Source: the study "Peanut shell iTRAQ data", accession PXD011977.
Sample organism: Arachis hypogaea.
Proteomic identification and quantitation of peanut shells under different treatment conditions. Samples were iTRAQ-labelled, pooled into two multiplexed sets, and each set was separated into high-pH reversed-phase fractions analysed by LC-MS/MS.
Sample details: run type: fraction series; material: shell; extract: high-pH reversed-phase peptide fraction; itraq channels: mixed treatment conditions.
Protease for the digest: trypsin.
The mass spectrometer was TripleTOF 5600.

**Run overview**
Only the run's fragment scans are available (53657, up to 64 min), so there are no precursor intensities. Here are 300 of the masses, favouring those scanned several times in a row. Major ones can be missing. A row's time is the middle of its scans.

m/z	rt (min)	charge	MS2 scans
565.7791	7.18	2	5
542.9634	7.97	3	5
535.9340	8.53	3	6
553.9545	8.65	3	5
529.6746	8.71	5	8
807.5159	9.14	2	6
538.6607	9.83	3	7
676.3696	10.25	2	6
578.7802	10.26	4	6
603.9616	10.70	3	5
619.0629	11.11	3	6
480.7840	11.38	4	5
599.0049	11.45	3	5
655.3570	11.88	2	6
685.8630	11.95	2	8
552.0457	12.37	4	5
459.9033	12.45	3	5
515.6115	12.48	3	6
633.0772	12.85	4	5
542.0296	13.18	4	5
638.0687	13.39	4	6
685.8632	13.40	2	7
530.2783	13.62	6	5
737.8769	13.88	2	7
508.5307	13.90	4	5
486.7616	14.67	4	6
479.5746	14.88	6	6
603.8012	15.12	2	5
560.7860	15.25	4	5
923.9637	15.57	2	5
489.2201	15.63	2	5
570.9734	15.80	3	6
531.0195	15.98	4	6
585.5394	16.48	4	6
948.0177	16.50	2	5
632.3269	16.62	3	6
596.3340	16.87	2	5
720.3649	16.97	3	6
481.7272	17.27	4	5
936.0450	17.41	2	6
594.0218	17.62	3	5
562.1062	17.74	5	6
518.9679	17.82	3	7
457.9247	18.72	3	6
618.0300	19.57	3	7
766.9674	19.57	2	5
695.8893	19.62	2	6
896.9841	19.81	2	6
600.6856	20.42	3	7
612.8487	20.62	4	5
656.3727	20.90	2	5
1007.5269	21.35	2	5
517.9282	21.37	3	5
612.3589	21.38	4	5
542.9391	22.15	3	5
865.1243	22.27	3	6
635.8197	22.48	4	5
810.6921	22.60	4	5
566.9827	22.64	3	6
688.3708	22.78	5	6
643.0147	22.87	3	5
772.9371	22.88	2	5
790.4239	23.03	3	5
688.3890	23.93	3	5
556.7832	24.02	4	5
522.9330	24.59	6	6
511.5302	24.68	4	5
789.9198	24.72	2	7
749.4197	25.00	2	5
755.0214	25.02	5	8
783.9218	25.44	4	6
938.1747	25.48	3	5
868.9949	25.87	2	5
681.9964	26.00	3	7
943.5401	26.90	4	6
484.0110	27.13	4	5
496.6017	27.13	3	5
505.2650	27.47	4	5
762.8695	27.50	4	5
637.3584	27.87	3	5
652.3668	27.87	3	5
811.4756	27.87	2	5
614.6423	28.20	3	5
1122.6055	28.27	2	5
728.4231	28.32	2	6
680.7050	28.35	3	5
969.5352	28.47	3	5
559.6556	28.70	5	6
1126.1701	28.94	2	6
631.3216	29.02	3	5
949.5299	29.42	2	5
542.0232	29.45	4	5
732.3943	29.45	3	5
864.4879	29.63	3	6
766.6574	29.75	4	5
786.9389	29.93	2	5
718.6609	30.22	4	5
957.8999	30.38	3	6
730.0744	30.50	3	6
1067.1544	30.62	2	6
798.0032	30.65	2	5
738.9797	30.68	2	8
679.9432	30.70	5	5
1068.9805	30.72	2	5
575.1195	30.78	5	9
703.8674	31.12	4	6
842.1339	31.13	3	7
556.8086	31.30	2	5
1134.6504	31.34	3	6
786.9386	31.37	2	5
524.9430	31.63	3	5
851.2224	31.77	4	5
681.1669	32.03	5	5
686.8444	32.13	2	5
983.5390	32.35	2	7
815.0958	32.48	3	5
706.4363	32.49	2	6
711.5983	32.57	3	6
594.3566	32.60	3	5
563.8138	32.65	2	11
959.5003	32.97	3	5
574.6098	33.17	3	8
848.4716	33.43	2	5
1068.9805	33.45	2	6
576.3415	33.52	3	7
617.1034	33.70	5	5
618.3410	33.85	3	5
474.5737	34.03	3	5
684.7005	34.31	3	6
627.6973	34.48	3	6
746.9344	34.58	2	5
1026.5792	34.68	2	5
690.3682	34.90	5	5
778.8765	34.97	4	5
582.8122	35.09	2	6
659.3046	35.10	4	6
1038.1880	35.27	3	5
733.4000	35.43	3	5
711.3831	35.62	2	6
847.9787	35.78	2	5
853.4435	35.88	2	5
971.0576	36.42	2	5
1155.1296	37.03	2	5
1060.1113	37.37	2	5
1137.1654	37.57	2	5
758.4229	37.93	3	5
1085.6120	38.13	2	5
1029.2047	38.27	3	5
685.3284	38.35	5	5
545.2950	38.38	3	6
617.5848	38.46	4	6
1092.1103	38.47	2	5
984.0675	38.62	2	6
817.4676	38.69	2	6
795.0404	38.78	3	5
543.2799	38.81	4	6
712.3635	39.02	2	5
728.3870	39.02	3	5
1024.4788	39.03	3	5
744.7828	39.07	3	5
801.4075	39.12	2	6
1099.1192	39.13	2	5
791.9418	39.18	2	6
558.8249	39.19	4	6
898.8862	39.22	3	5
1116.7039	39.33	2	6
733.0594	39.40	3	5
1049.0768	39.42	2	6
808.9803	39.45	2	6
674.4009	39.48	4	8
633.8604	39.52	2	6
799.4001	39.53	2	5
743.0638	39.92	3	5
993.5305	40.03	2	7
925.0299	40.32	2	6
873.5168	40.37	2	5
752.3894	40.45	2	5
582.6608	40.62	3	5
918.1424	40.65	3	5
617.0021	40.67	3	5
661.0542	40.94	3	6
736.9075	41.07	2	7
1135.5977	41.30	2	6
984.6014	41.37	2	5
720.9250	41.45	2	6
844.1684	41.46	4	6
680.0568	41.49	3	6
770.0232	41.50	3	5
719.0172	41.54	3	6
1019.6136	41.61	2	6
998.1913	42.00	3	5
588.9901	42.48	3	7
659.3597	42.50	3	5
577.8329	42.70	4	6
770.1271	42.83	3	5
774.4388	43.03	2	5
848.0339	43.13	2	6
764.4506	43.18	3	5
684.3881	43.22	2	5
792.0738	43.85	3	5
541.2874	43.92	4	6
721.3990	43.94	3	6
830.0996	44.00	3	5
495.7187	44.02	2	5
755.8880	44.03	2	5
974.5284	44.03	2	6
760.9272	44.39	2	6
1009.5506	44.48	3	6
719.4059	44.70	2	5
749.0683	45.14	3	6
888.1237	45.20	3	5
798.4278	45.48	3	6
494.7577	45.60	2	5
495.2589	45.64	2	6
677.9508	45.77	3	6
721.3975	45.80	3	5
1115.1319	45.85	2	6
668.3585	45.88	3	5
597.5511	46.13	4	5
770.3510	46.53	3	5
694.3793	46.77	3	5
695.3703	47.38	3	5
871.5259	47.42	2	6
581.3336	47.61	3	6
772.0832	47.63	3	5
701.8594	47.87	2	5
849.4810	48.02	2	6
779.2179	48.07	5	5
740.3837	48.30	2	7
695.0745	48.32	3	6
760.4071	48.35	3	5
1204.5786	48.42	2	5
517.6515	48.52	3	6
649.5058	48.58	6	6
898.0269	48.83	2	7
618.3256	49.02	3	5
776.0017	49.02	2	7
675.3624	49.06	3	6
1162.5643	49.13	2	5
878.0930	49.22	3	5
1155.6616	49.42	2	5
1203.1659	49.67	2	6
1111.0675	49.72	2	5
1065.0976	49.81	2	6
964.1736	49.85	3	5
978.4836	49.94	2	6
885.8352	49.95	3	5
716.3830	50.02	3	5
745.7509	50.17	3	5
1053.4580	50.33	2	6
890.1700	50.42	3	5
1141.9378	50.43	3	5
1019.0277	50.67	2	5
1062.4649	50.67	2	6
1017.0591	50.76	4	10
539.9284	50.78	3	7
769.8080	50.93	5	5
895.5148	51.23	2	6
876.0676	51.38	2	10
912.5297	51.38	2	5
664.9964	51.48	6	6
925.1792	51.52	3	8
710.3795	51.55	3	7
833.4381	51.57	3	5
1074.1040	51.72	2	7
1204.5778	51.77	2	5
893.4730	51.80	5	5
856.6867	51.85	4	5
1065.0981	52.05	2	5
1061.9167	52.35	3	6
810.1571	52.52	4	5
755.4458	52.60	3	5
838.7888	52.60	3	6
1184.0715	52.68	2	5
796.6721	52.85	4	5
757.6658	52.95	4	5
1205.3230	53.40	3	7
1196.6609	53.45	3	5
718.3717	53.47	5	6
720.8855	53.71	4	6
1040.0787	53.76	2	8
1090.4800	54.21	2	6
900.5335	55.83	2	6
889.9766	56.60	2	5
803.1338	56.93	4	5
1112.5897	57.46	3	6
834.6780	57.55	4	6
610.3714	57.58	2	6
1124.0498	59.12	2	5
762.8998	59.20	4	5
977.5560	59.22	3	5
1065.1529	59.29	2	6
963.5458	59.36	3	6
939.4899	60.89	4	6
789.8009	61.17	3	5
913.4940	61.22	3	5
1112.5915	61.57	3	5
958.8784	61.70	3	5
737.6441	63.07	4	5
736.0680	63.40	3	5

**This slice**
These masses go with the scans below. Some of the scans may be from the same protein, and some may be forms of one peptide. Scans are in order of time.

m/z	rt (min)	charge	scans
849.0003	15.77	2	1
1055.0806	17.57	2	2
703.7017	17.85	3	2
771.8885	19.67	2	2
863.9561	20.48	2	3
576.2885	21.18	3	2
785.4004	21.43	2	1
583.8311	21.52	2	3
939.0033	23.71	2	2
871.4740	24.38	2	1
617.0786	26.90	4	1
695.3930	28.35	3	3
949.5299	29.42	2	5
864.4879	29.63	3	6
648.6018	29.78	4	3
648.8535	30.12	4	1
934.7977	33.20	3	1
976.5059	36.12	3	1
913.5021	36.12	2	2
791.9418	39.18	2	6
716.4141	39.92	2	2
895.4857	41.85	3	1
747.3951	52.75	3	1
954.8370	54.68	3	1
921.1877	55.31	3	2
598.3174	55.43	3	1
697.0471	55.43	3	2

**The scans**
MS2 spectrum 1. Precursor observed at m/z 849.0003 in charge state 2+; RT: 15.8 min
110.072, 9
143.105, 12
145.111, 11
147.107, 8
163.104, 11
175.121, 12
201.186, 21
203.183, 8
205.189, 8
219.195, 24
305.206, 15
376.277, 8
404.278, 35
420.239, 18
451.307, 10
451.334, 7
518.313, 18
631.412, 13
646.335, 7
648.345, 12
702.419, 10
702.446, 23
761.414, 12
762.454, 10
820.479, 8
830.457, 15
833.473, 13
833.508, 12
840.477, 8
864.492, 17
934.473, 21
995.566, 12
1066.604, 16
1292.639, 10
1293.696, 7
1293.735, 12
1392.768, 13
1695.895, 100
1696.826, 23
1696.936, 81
Best hit: (itraq8)-VNLAMPTSQK(itraq8) (0.90)
Assignments:
  404.28 b1+
  631.41 b3+
  702.45 b4+
  833.47 b5+
  840.48 prec-NH3++
  864.49 y5+
  995.57 y6+
  1066.60 y7+
  1293.70 y9+

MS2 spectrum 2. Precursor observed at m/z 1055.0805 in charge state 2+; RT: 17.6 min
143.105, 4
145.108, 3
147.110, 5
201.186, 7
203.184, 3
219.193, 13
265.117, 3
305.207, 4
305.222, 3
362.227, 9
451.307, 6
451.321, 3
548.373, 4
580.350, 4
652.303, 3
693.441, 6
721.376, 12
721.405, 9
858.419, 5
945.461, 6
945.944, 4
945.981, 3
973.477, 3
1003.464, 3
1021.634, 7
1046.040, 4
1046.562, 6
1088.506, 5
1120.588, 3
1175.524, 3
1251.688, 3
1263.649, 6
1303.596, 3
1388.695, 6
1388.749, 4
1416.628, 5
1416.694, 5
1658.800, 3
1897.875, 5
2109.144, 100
Best hit: (itraq8)-GPFDHDDSQILEK(itraq8) (0.99)
Assignments:
  362.23 b1+
  451.32 y1+
  580.35 y2+
  652.30 b9++
  693.44 y3+
  721.38 b4+
  973.48 b6+
  1021.63 y6+
  1046.04 prec-H2O++
  1046.56 prec-NH3++
  1088.51 b7+
  1175.52 b8+
  1251.69 y8+
  1303.60 b9+
  1388.70 a10+
  1388.75 y9+
  1416.69 b10+
  1658.80 b12+

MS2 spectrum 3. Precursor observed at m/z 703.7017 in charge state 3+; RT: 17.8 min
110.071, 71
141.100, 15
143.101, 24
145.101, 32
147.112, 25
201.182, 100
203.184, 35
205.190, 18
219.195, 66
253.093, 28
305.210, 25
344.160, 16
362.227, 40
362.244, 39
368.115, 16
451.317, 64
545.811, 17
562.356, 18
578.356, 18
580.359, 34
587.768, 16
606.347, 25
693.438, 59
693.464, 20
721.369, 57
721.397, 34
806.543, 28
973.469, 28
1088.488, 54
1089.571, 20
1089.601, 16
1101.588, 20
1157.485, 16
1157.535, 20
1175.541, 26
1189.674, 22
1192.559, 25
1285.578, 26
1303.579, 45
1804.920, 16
Same neutral mass as scan 2, at another charge and at about the same time. Shared peaks include that scan's b4+, b6+, b7+, b8+, b9+, y1+, y2+ and y3+.
Best hit: (itraq8)-GPFDHDDSQILEK(itraq8) (0.99)
Assignments:
  110.07 immonium H
  253.09 int. DH
  305.21 tag ion
  362.23 b1+
  451.32 y1+
  562.36 y2-H2O+
  578.36 a3+
  580.36 y2+
  606.35 b3+
  693.44 y3+
  721.37 b4+
  806.54 y4+
  973.47 b6+
  1088.49 b7+
  1157.54 b8-H2O+
  1175.54 b8+
  1285.58 b9-H2O+
  1303.58 b9+

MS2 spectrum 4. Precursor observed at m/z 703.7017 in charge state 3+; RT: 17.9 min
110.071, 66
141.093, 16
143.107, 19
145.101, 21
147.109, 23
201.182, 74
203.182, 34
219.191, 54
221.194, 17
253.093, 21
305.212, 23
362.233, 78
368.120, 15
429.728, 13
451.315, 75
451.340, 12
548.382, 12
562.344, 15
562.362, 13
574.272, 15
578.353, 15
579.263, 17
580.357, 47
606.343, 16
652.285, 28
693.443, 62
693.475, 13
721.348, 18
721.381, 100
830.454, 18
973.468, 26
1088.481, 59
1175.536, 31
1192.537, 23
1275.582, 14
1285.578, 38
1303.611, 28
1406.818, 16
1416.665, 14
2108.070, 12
The same precursor as scan 3 and at about the same time. The peaks in common include that scan's b1+, b4+, b6+, b7+, b8+, y1+, y2+ and y3+.
Best hit: (itraq8)-GPFDHDDSQILEK(itraq8) (0.99)
Assignments:
  110.07 immonium H
  253.09 int. DH
  305.21 tag ion
  362.23 b1+
  368.12 int. DHD
  429.73 b5++
  451.32 y1+
  562.34 y2-H2O+
  578.35 a3+
  579.26 b8-H2O++
  580.36 y2+
  652.29 b9++
  693.44 y3+
  721.38 b4+
  973.47 b6+
  1088.48 b7+
  1175.54 b8+
  1275.58 a9+
  1285.58 b9-H2O+
  1303.61 b9+
  1416.67 b10+

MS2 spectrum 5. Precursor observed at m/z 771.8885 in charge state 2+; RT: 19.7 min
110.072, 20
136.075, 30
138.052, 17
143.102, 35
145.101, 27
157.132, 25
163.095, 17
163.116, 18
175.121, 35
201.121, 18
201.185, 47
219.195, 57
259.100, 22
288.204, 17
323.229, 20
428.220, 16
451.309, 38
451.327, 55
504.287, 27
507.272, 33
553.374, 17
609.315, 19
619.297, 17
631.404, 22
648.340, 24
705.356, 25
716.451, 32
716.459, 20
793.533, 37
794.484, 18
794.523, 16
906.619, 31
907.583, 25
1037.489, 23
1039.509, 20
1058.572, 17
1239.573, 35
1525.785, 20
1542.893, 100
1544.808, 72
Best hit: (itraq8)-SDGGGVFDITDR (0.60)
Assignments:
  175.12 y1+
  504.29 y4+
  507.27 b2+
  619.30 y5+
  1039.51 b8+

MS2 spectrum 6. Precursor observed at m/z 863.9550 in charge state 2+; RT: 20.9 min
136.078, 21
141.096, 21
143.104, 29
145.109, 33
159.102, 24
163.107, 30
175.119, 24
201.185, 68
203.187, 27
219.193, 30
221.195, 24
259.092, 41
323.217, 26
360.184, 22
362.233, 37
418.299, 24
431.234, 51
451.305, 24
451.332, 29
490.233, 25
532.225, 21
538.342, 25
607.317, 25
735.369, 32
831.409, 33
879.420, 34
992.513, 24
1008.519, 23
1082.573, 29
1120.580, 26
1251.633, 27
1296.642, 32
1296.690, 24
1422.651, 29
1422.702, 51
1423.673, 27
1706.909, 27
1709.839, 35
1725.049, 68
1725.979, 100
Best hit: (itraq8)-GNMQLFSVDQQR (0.99)
Assignments:
  175.12 y1+
  362.23 b1+
  431.23 y3+
  607.32 b3+
  735.37 b4+
  879.42 y7+
  992.51 y8+
  1082.57 b7+
  1120.58 y9+
  1251.63 y10+
  1296.64 b9+

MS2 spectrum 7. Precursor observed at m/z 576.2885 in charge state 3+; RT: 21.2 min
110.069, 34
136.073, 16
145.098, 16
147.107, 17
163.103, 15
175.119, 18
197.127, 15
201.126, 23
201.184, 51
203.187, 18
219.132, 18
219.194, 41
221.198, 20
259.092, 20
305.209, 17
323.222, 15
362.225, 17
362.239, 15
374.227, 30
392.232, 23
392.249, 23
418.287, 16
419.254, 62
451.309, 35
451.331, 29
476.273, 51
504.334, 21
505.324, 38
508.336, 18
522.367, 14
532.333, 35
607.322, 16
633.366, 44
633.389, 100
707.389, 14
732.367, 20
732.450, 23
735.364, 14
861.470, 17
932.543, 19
The same neutral mass as scan 6, in a different charge state and at about the same time. Recurring here: scan 6's b1+, b3+, b4+ and y1+.
Best hit: (itraq8)-GNMQLFSVDQQR (0.90)
Assignments:
  175.12 y1+
  362.24 b1+
  476.27 b2+
  607.32 b3+
  732.37 y6+
  735.36 b4+

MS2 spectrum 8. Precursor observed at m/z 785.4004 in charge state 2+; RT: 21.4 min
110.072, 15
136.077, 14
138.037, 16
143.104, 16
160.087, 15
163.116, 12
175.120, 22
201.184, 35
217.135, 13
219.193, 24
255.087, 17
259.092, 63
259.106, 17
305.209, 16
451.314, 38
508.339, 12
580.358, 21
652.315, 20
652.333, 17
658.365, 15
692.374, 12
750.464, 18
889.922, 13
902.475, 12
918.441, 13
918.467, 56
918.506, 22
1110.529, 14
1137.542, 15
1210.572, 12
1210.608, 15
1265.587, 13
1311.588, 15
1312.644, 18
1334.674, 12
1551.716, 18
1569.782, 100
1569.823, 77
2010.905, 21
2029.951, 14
Best hit: (itraq8)-MTDPEIFEQR (0.55)
Assignments:
  175.12 y1+
  652.33 b3+
  692.37 y5+
  918.47 y7+
  1569.78 prec+

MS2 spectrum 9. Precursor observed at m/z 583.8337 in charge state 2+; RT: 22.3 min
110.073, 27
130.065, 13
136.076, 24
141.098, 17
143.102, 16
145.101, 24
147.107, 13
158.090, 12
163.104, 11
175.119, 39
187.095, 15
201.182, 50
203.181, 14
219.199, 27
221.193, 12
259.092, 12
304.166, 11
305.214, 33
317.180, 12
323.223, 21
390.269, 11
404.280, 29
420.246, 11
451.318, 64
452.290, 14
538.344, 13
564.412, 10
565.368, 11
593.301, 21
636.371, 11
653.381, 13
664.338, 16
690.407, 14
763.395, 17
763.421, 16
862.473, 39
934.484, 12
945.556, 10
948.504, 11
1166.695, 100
Best hit: (itraq8)-VVAAFAER (0.99)
Assignments:
  158.09 y1-NH3+
  175.12 y1+
  304.17 y2+
  305.21 tag ion
  404.28 b1+
  593.30 y5+
  664.34 y6+
  763.42 y7+

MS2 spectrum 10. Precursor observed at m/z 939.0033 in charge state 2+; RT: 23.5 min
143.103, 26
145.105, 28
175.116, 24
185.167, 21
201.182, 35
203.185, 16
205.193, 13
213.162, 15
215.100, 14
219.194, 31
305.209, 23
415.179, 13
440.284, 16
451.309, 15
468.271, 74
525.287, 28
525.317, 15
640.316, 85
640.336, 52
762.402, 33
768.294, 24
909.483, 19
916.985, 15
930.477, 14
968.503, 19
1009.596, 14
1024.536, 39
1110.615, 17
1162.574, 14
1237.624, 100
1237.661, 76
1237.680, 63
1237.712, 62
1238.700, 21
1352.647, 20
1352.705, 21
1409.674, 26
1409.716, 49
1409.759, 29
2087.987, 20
Best hit: (itraq8)-YGN(deam)GASIFTTSGVAAR (0.85)
Assignments:
  175.12 y1+
  305.21 tag ion
  440.28 a1+
  468.27 b1+
  525.29 b2+
  640.32 b3+
  762.40 y8+
  909.48 y9+
  930.48 prec-NH3++
  968.50 b7+
  1237.66 y13+
  1352.71 y14+
  1409.72 y15+

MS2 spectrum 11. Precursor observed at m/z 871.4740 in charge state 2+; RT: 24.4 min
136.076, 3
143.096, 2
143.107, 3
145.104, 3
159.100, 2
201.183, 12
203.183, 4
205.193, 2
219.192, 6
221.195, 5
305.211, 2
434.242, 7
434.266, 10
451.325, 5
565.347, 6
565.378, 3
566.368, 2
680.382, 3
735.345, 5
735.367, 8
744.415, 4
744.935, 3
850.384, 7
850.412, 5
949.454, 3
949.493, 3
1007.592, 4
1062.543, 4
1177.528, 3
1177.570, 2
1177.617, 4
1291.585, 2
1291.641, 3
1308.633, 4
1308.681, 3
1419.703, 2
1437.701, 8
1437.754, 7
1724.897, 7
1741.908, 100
Best hit: (itraq8)-EWDDVLN(deam)NK(itraq8) (0.80)
Assignments:
  305.21 tag ion
  451.33 y1+
  680.38 y3+
  735.37 b3+
  850.38 b4+
  949.45 b5+
  1062.54 b6+
  1177.57 b7+
  1291.59 b8+
  1291.64 y8-NH3+
  1308.68 y8+

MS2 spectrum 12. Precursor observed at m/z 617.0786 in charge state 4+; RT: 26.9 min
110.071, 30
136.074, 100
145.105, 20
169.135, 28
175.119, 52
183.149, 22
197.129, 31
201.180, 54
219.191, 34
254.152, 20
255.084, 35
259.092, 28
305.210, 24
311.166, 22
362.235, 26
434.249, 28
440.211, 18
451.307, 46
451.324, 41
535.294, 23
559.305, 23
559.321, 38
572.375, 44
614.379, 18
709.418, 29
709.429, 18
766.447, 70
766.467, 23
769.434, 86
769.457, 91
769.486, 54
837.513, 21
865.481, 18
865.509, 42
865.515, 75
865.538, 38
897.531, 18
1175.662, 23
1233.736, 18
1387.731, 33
Best hit: (itraq8)-GPLHGVPVNETYQPLGVIDR (0.99)
Assignments:
  110.07 immonium H
  136.07 immonium Y
  169.14 int. VP-CO
  175.12 y1+
  197.13 int. VP
  254.15 int. GVP
  362.24 b1+
  440.21 int. PVNE
  559.32 y5+
  572.38 b3+
  709.43 b4+
  766.45 b5+
  769.46 y7+
  865.52 b6+
  897.53 y8+
  1175.66 b9+

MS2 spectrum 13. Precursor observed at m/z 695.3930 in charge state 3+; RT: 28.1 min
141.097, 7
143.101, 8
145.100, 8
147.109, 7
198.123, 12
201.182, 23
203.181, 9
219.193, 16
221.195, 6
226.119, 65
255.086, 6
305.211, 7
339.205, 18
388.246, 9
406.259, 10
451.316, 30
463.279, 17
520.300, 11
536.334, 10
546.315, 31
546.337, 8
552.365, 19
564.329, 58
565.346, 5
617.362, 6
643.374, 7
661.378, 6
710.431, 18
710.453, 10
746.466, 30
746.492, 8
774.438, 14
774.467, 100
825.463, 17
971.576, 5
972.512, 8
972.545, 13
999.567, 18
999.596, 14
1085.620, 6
Best hit: (itraq8)-TGTPLPQLFDGTTK(itraq8) (0.99)
Assignments:
  198.12 int. PQ-CO
  226.12 int. PQ
  305.21 tag ion
  339.21 int. LPQ
  406.26 b1+
  451.32 y1+
  463.28 b2+
  536.33 a3+
  546.32 b3-H2O+
  552.37 y2+
  564.33 b3+
  643.37 b4-H2O+
  661.38 b4+
  710.43 y4+
  746.47 a5+
  774.47 b5+
  825.46 y5+
  971.58 a7+
  972.55 y6+
  999.57 b7+
  1085.62 y7+

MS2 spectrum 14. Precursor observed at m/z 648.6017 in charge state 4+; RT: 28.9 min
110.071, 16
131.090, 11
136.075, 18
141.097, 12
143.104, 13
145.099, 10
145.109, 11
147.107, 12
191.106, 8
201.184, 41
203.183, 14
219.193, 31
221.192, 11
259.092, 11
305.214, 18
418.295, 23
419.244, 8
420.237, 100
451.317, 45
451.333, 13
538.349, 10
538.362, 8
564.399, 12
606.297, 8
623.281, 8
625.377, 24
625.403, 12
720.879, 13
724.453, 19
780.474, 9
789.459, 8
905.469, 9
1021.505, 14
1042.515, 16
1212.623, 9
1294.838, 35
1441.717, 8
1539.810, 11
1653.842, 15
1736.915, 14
Best hit: (itraq8)-DPPYQHIGIDVNTLVSSK(itraq8) (0.99)
Assignments:
  110.07 immonium H
  136.08 immonium Y
  305.21 tag ion
  420.24 b1+
  451.32 y1+
  538.35 y2+
  625.38 y3+
  720.88 b10++
  724.45 y4+
  905.47 b5+
  1042.52 b6+
  1212.62 b8+
  1539.81 b11+
  1653.84 b12+
  1736.92 b13-H2O+

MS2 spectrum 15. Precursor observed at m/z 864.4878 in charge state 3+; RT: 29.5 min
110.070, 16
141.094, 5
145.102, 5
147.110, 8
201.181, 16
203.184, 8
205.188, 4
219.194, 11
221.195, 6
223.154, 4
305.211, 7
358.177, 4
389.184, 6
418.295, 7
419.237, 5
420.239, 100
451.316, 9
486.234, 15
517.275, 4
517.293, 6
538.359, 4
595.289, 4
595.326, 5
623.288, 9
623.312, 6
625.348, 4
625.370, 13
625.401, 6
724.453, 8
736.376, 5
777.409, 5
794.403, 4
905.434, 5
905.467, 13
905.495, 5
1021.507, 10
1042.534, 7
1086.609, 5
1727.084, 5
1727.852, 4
Same neutral mass as scan 14, at another charge. The peaks in common include scan 14's b1+, b5+, b6+, y1+, y2+, y3+ and y4+.
Best hit: (itraq8)-DPPYQHIGIDVNTLVSSK(itraq8) (0.99)
Assignments:
  110.07 immonium H
  305.21 tag ion
  358.18 int. PPY
  389.18 int. PYQ
  420.24 b1+
  451.32 y1+
  486.23 int. PPYQ
  517.29 b2+
  538.36 y2+
  625.35 y9-NH3++
  625.37 y3+
  724.45 y4+
  736.38 int. PPYQHI
  777.41 b4+
  905.47 b5+
  1042.53 b6+
  1086.61 y17++

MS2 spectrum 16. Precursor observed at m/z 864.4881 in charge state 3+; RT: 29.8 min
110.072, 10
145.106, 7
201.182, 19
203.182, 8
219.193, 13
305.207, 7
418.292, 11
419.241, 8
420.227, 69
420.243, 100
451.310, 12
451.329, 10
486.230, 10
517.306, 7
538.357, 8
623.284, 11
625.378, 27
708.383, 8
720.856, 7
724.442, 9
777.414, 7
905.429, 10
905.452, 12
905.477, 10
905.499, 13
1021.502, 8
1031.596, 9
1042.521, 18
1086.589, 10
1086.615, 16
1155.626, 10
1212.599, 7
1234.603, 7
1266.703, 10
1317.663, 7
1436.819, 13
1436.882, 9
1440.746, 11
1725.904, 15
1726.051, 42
Same precursor as scan 15 and at about the same time. The peaks in common include that scan's b4+, b5+, b6+, y1+, y2+, y3+, y4+ and y17++.
Best hit: (itraq8)-DPPYQHIGIDVNTLVSSK(itraq8) (0.99)
Assignments:
  110.07 immonium H
  420.24 b1+
  451.31 y1+
  486.23 int. PPYQ
  538.36 y2+
  625.38 y3+
  724.44 y4+
  777.41 b4+
  905.48 b5+
  1042.52 b6+
  1086.59 y17++
  1155.63 b7+
  1266.70 y9+
  1436.82 y11+
  1440.75 b10+

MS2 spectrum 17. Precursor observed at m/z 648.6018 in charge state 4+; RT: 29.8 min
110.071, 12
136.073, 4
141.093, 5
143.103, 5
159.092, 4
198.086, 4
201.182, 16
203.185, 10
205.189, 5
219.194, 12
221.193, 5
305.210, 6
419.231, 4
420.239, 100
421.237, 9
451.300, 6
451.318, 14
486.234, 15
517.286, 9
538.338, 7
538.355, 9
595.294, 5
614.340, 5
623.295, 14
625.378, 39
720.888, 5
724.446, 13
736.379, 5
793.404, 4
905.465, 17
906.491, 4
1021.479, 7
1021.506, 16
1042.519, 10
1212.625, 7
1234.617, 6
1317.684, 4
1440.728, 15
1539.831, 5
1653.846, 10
Same precursor as scan 14. Recurring here: that scan's b8+, b10++, b11+, b12+, y1+, y2+, y3+ and y4+.
Best hit: (itraq8)-DPPYQHIGIDVNTLVSSK(itraq8) (0.99)
Assignments:
  110.07 immonium H
  136.07 immonium Y
  305.21 tag ion
  420.24 b1+
  451.32 y1+
  486.23 int. PPYQ
  517.29 b2+
  538.36 y2+
  614.34 b3+
  623.30 int. PPYQH
  625.38 y3+
  720.89 b10++
  724.45 y4+
  736.38 int. PPYQHI
  905.47 b5+
  1042.52 b6+
  1212.63 b8+
  1440.73 b10+
  1539.83 b11+
  1653.85 b12+

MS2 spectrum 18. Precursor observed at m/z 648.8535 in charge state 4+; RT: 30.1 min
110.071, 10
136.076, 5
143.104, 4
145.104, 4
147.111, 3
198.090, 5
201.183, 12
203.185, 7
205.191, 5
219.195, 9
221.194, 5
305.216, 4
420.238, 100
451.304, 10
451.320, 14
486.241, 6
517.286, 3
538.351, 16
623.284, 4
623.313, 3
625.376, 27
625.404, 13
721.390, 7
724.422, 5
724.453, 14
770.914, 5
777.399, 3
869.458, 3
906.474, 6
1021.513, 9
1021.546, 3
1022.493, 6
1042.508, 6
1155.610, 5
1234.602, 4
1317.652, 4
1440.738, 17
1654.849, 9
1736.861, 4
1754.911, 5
Best hit: (itraq8)-DPPYQHIGIDVNTLVSSK(itraq8) selected as M+1 (0.45); alternatively (itraq8)-DPPYQHIGIDVN(deam)TLVSSK(itraq8) (0.40)
The extra dalton could be deamidation or an isotope peak.
Assignments (first sequence):
  110.07 immonium H
  136.08 immonium Y
  420.24 b1+
  451.32 y1+
  517.29 b2+
  538.35 y2+
  625.38 y3+
  724.45 y4+
  777.40 b4+
  869.46 b13-NH3++
  1042.51 b6+
  1155.61 b7+
  1440.74 b10+
  1736.86 b13-H2O+
  1754.91 b13+

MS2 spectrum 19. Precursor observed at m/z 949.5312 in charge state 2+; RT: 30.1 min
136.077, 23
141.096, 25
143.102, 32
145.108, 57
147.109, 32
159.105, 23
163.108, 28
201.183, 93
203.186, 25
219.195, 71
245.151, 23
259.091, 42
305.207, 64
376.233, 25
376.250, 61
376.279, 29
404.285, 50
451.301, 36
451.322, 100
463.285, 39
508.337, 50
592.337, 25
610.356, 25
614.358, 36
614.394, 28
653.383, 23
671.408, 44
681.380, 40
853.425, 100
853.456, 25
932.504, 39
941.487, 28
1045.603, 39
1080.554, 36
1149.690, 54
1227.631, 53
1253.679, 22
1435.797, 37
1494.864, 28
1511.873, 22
Best hit: (itraq8)-ASFAGDLNFYGK(itraq8) (0.99)
Assignments:
  136.08 immonium Y
  376.25 b1+
  451.32 y1+
  463.29 b2+
  508.34 y2+
  592.34 b3-H2O+
  610.36 b3+
  671.41 y3+
  681.38 b4+
  853.43 b6+
  932.50 y5+
  1045.60 y6+
  1080.55 b8+
  1227.63 b9+

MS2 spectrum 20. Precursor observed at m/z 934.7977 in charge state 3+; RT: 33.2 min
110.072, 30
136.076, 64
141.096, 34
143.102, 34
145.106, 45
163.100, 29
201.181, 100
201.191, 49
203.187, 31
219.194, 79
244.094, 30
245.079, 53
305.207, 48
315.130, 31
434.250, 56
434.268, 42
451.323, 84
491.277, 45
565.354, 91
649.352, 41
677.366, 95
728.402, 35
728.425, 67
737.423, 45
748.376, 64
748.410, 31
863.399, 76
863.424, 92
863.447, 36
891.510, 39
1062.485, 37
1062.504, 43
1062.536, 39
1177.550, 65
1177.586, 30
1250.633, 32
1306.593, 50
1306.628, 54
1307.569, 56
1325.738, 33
Best hit: (itraq8)-EGWADAQDEFVETEYYNK(itraq8) (0.99)
Assignments:
  136.08 immonium Y
  244.09 int. QD
  245.08 int. DE
  315.13 int. DAQ
  434.25 b1+
  451.32 y1+
  491.28 b2+
  565.35 y2+
  649.35 a3+
  677.37 b3+
  728.43 y3+
  863.42 b5+
  1062.50 b7+
  1177.55 b8+
  1250.63 y7+
  1306.59 b9+

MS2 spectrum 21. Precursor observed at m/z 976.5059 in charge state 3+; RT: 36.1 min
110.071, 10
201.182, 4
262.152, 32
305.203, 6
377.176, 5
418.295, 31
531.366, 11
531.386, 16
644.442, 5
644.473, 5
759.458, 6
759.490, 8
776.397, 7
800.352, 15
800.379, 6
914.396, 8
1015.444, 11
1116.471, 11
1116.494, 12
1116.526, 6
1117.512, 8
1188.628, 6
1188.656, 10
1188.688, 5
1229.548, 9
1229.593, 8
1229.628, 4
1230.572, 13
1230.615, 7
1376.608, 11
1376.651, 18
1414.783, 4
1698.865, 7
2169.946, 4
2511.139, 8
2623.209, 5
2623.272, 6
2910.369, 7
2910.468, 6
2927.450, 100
Best hit: (itraq8)-IIIDSNNNPEHFLTTNPYYDSR (0.99)
Assignments:
  110.07 immonium H
  262.15 y2+
  377.18 y3+
  418.30 b1+
  531.39 b2+
  644.47 b3+
  759.49 b4+
  776.40 b11++
  800.35 y6+
  914.40 y7+
  1015.44 y8+
  1116.49 y9+
  1188.66 b8+
  1229.59 y10+
  1376.65 y11+
  1698.87 b12+
  2927.45 prec+

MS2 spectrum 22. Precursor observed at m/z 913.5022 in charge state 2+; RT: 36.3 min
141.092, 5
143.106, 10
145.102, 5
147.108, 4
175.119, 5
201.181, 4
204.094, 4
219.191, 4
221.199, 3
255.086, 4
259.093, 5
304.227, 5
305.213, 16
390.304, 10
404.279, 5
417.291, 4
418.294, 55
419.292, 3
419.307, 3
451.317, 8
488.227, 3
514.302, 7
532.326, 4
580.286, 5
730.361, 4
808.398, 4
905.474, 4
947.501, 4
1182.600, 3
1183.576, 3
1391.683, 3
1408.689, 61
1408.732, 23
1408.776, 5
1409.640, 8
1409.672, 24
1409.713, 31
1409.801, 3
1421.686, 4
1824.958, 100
Best hit: (itraq8)-IPEFNELVYQNR (0.90)
Assignments:
  175.12 y1+
  305.21 tag ion
  390.30 a1+
  418.29 b1+
  580.29 y4+
  1182.60 y9+
  1391.68 y11-NH3+
  1408.69 y11+

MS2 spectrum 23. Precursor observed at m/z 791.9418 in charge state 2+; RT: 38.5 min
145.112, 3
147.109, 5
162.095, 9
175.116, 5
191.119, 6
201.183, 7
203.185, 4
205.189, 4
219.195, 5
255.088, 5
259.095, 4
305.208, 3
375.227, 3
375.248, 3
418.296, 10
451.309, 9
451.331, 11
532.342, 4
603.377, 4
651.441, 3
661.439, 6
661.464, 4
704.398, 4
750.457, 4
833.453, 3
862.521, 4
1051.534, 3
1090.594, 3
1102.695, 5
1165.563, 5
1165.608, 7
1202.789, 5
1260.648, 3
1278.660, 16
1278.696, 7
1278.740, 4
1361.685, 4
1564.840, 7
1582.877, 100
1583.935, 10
Best hit: (itraq8)-LNAFESLELSR (0.90)
Assignments:
  175.12 y1+
  418.30 b1+
  532.34 b2+
  603.38 b3+
  704.40 y6+
  750.46 b4+
  833.45 y7+
  1051.53 y9+
  1165.56 y10+
  1582.88 prec+

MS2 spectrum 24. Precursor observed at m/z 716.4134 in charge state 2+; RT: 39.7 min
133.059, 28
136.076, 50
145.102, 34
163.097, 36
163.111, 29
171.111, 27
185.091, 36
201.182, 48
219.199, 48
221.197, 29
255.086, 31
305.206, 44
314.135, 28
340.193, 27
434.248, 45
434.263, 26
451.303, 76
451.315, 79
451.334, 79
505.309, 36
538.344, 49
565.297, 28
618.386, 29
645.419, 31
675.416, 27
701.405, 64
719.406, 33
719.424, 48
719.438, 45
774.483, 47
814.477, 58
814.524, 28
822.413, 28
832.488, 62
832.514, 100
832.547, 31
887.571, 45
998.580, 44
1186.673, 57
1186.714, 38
Best hit: (itraq8)-EALTLPSIGIN (0.95)
Assignments:
  133.06 y1+
  434.25 b1+
  618.39 b3+
  701.41 b4-H2O+
  719.42 b4+
  814.48 y8+
  832.51 b5+
  998.58 y10+
  1186.71 b9+

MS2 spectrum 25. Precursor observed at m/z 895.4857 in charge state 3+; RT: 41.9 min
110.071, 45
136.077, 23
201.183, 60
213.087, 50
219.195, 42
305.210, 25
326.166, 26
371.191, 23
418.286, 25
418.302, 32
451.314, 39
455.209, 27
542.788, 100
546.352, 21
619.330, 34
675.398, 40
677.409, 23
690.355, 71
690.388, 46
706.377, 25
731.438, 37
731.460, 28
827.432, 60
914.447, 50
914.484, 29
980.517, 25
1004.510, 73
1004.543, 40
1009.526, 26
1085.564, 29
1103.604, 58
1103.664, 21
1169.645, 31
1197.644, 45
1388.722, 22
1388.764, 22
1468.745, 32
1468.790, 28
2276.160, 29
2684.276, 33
Best hit: (itraq8)-GQEAHSLGLVDGLVSADALVTTAR (0.99)
Assignments:
  110.07 immonium H
  305.21 tag ion
  371.19 int. ADAL
  542.79 b8++
  619.33 b3+
  706.38 b11++
  731.44 y7+
  827.43 b5+
  914.45 b6+
  1004.51 b18-NH3++
  1004.54 y10+
  1009.53 b7-H2O+
  1103.60 y11+
  1169.65 b21++
  1197.64 b9+
  1388.72 y14+
  1468.79 b12+

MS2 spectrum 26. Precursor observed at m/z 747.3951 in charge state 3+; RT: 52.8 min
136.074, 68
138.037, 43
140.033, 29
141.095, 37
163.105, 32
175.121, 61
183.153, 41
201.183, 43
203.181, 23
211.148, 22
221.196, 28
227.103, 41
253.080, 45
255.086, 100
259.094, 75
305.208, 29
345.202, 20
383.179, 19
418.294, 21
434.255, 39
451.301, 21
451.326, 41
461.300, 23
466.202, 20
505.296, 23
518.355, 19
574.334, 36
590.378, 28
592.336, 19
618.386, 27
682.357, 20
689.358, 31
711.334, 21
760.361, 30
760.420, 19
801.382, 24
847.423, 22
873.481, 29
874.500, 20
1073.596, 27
Best hit: (itraq8)-EALLLDNYMIADGLATGR (0.90)
Assignments:
  136.07 immonium Y
  175.12 y1+
  434.26 b1+
  505.30 b2+
  574.33 y6+
  590.38 a3+
  618.39 b3+
  689.36 y7+
  873.48 y9+
  1073.60 b7+

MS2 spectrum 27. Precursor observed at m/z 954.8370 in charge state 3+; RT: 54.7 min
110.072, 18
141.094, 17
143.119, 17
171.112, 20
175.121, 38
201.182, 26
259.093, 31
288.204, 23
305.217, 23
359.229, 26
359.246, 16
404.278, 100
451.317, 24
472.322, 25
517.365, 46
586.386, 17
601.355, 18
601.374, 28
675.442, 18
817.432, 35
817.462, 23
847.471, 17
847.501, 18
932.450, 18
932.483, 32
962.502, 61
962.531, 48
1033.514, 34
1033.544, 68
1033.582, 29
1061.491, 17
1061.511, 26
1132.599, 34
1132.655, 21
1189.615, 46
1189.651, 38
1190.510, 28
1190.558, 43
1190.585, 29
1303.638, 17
Best hit: (itraq8)-VLSAGDDAVGLEQLEEDTDEIALR (0.99)
Assignments:
  143.12 int. AV-CO
  171.11 int. AV
  175.12 y1+
  259.09 int. EE
  288.20 y2+
  359.25 y3+
  404.28 b1+
  472.32 y4+
  517.37 b2+
  586.39 b3-H2O+
  601.37 y5+
  675.44 b4+
  817.43 y7+
  847.47 b6+
  932.48 y8+
  962.50 b7+
  1033.54 b8+
  1061.51 y9+
  1132.60 b9+
  1189.65 b10+
  1190.56 y10+
  1303.64 y11+

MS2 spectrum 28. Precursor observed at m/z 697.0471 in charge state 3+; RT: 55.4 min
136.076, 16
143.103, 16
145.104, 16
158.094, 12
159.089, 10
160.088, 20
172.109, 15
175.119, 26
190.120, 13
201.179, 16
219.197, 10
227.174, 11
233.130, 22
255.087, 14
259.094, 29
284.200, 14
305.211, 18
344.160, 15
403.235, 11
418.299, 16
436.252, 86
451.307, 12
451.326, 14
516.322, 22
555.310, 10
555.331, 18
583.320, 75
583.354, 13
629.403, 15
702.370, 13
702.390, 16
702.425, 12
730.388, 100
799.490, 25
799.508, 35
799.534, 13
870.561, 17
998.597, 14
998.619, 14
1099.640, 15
Best hit: (itraq8)-MFFPYTQAGLLLVER (0.99)
Assignments:
  136.08 immonium Y
  158.09 y1-NH3+
  175.12 y1+
  227.17 int. LL
  305.21 tag ion
  403.24 y3+
  436.25 b1+
  516.32 y4+
  555.33 a2+
  583.32 b2+
  629.40 y5+
  702.39 a3+
  730.39 b3+
  799.51 y7+
  998.60 y9+
  1099.64 y10+

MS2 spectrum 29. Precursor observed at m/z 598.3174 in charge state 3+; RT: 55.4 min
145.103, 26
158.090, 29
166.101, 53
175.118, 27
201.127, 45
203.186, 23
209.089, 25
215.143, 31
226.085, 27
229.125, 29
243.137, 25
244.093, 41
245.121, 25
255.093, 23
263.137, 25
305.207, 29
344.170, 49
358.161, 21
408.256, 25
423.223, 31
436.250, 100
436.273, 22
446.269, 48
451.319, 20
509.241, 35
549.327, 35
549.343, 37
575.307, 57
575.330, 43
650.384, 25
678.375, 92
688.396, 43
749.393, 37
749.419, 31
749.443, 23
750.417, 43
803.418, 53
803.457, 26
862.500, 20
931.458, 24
Best hit: (itraq8)-MLEALQDIEIASR (0.99)
Assignments:
  158.09 y1-NH3+
  175.12 y1+
  244.09 int. QD
  245.12 y2-NH3+
  358.16 int. DIE
  408.26 a1+
  436.25 b1+
  446.27 y4+
  549.34 b2+
  575.31 y5+
  650.38 a3+
  678.38 b3+
  688.40 y6+
  749.42 b4+
  803.42 y7+
  862.50 b5+

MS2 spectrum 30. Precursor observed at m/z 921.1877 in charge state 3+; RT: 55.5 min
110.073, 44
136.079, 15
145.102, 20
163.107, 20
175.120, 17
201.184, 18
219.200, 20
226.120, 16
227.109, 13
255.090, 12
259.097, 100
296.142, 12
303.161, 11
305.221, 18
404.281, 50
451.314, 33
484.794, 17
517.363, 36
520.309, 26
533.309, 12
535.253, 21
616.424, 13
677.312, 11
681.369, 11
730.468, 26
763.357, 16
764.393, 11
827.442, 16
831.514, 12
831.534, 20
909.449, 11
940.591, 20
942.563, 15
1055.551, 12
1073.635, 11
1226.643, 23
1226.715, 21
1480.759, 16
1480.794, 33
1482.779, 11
Best hit: (itraq8)-VIVNTHAIEPQSLVEFFGTLSR (0.99)
Assignments:
  110.07 immonium H
  175.12 y1+
  404.28 b1+
  484.79 b6++
  517.36 b2+
  520.31 b7++
  533.31 y5+
  616.42 b3+
  730.47 b4+
  827.44 y7+
  831.53 b5+
  1055.55 y9+
  1480.79 y13+

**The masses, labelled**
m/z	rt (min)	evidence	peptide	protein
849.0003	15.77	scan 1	(itraq8)-VNLAMPTSQK(itraq8)	methylmalonate-semialdehyde dehydrogenase (CoA acylating) (A0A444ZX37)
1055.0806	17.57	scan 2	(itraq8)-GPFDHDDSQILEK(itraq8)	Protein SIEVE ELEMENT OCCLUSION B (A0A444XQB3)
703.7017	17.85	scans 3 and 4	(itraq8)-GPFDHDDSQILEK(itraq8)	Protein SIEVE ELEMENT OCCLUSION B (A0A444XQB3)
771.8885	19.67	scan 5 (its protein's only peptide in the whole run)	(itraq8)-SDGGGVFDITDR (uncertain)	PI-PLC X domain-containing protein (A0A445ETH0), if the peptide is right (rests on one peptide)
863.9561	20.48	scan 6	(itraq8)-GNMQLFSVDQQR	a variant or close relative of Clathrin heavy chain (A0A445C5B9)
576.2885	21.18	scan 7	(itraq8)-GNMQLFSVDQQR	a variant or close relative of Clathrin heavy chain (A0A445C5B9)
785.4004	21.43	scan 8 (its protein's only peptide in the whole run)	(itraq8)-MTDPEIFEQR (uncertain)	5-oxoprolinase (A0A445AG48), if the peptide is right (rests on one peptide)
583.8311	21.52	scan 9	(itraq8)-VVAAFAER	Clathrin heavy chain (A0A445C5B9)
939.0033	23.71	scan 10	(itraq8)-YGN(deam)GASIFTTSGVAAR	methylmalonate-semialdehyde dehydrogenase (CoA acylating) (A0A444ZX37)
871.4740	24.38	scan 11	(itraq8)-EWDDVLN(deam)NK(itraq8) (uncertain)	Protein SIEVE ELEMENT OCCLUSION B (A0A444XQB3), if the peptide is right
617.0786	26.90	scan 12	(itraq8)-GPLHGVPVNETYQPLGVIDR	Uncharacterized protein (A0A445C9V3)
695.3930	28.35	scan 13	(itraq8)-TGTPLPQLFDGTTK(itraq8)	Protein SIEVE ELEMENT OCCLUSION B (A0A444XQB3)
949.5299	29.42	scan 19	(itraq8)-ASFAGDLNFYGK(itraq8)	methylmalonate-semialdehyde dehydrogenase (CoA acylating) (A0A444ZX37)
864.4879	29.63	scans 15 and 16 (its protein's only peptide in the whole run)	(itraq8)-DPPYQHIGIDVNTLVSSK(itraq8)	Legume lectin domain-containing protein (A0A445BCS5) (rests on one peptide)
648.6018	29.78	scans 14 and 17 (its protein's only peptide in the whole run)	(itraq8)-DPPYQHIGIDVNTLVSSK(itraq8)	Legume lectin domain-containing protein (A0A445BCS5) (rests on one peptide)
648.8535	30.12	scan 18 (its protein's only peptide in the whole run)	(itraq8)-DPPYQHIGIDVNTLVSSK(itraq8) selected as M+1 (uncertain)	Legume lectin domain-containing protein (A0A445BCS5) (rests on one peptide)
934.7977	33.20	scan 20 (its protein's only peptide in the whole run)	(itraq8)-EGWADAQDEFVETEYYNK(itraq8)	Uncharacterized protein (A0A444WTN8) (rests on one peptide)
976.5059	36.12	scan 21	(itraq8)-IIIDSNNNPEHFLTTNPYYDSR	Clathrin heavy chain (A0A445C5B9)
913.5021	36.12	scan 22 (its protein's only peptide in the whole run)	(itraq8)-IPEFNELVYQNR	glutamate synthase (NADH) (A0A445CAS1) (rests on one peptide)
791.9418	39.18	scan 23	(itraq8)-LNAFESLELSR	Clathrin heavy chain (A0A445C5B9)
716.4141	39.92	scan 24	(itraq8)-EALTLPSIGIN	Clathrin heavy chain (A0A445C5B9)
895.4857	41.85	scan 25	(itraq8)-GQEAHSLGLVDGLVSADALVTTAR	Uncharacterized protein (A0A445AWT5)
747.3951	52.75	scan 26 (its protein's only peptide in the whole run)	(itraq8)-EALLLDNYMIADGLATGR	DDT domain-containing protein (A0A445B0A2) (rests on one peptide)
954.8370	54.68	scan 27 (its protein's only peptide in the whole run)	(itraq8)-VLSAGDDAVGLEQLEEDTDEIALR	DNA 3'-5' helicase (A0A445AX75) (rests on one peptide)
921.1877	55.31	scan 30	(itraq8)-VIVNTHAIEPQSLVEFFGTLSR	Clathrin heavy chain (A0A445C5B9)
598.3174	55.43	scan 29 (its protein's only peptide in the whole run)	(itraq8)-MLEALQDIEIASR	Poly [ADP-ribose] polymerase (A0A445CK95) (rests on one peptide)
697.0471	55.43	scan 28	(itraq8)-MFFPYTQAGLLLVER	Uncharacterized protein (A0A445AWT5)

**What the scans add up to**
- Scans 1, 10 and 19: 3 peptides of methylmalonate-semialdehyde dehydrogenase (CoA acylating) (Ahy_B03g063331, A0A444ZX37). These scans cover residues 446-461, 492-503 and 529-538 of its 539 residues.
- Scans 2, 3, 4 and 13: 2 peptides of Protein SIEVE ELEMENT OCCLUSION B (Ahy_B09g097957, A0A444XQB3). These scans cover residues 20-32 and 282-295 of its 656 residues. Scan 11 may belong here too.
- Scans 6, 7, 9, 21, 23, 24 and 30: 6 peptides of Clathrin heavy chain (Ahy_A07g031850, A0A445C5B9) or of its close relatives.
- Scans 25 and 28: 2 peptides of Uncharacterized protein (Ahy_B01g055664, A0A445AWT5). These scans cover residues 171-194 and 497-511 of its 721 residues.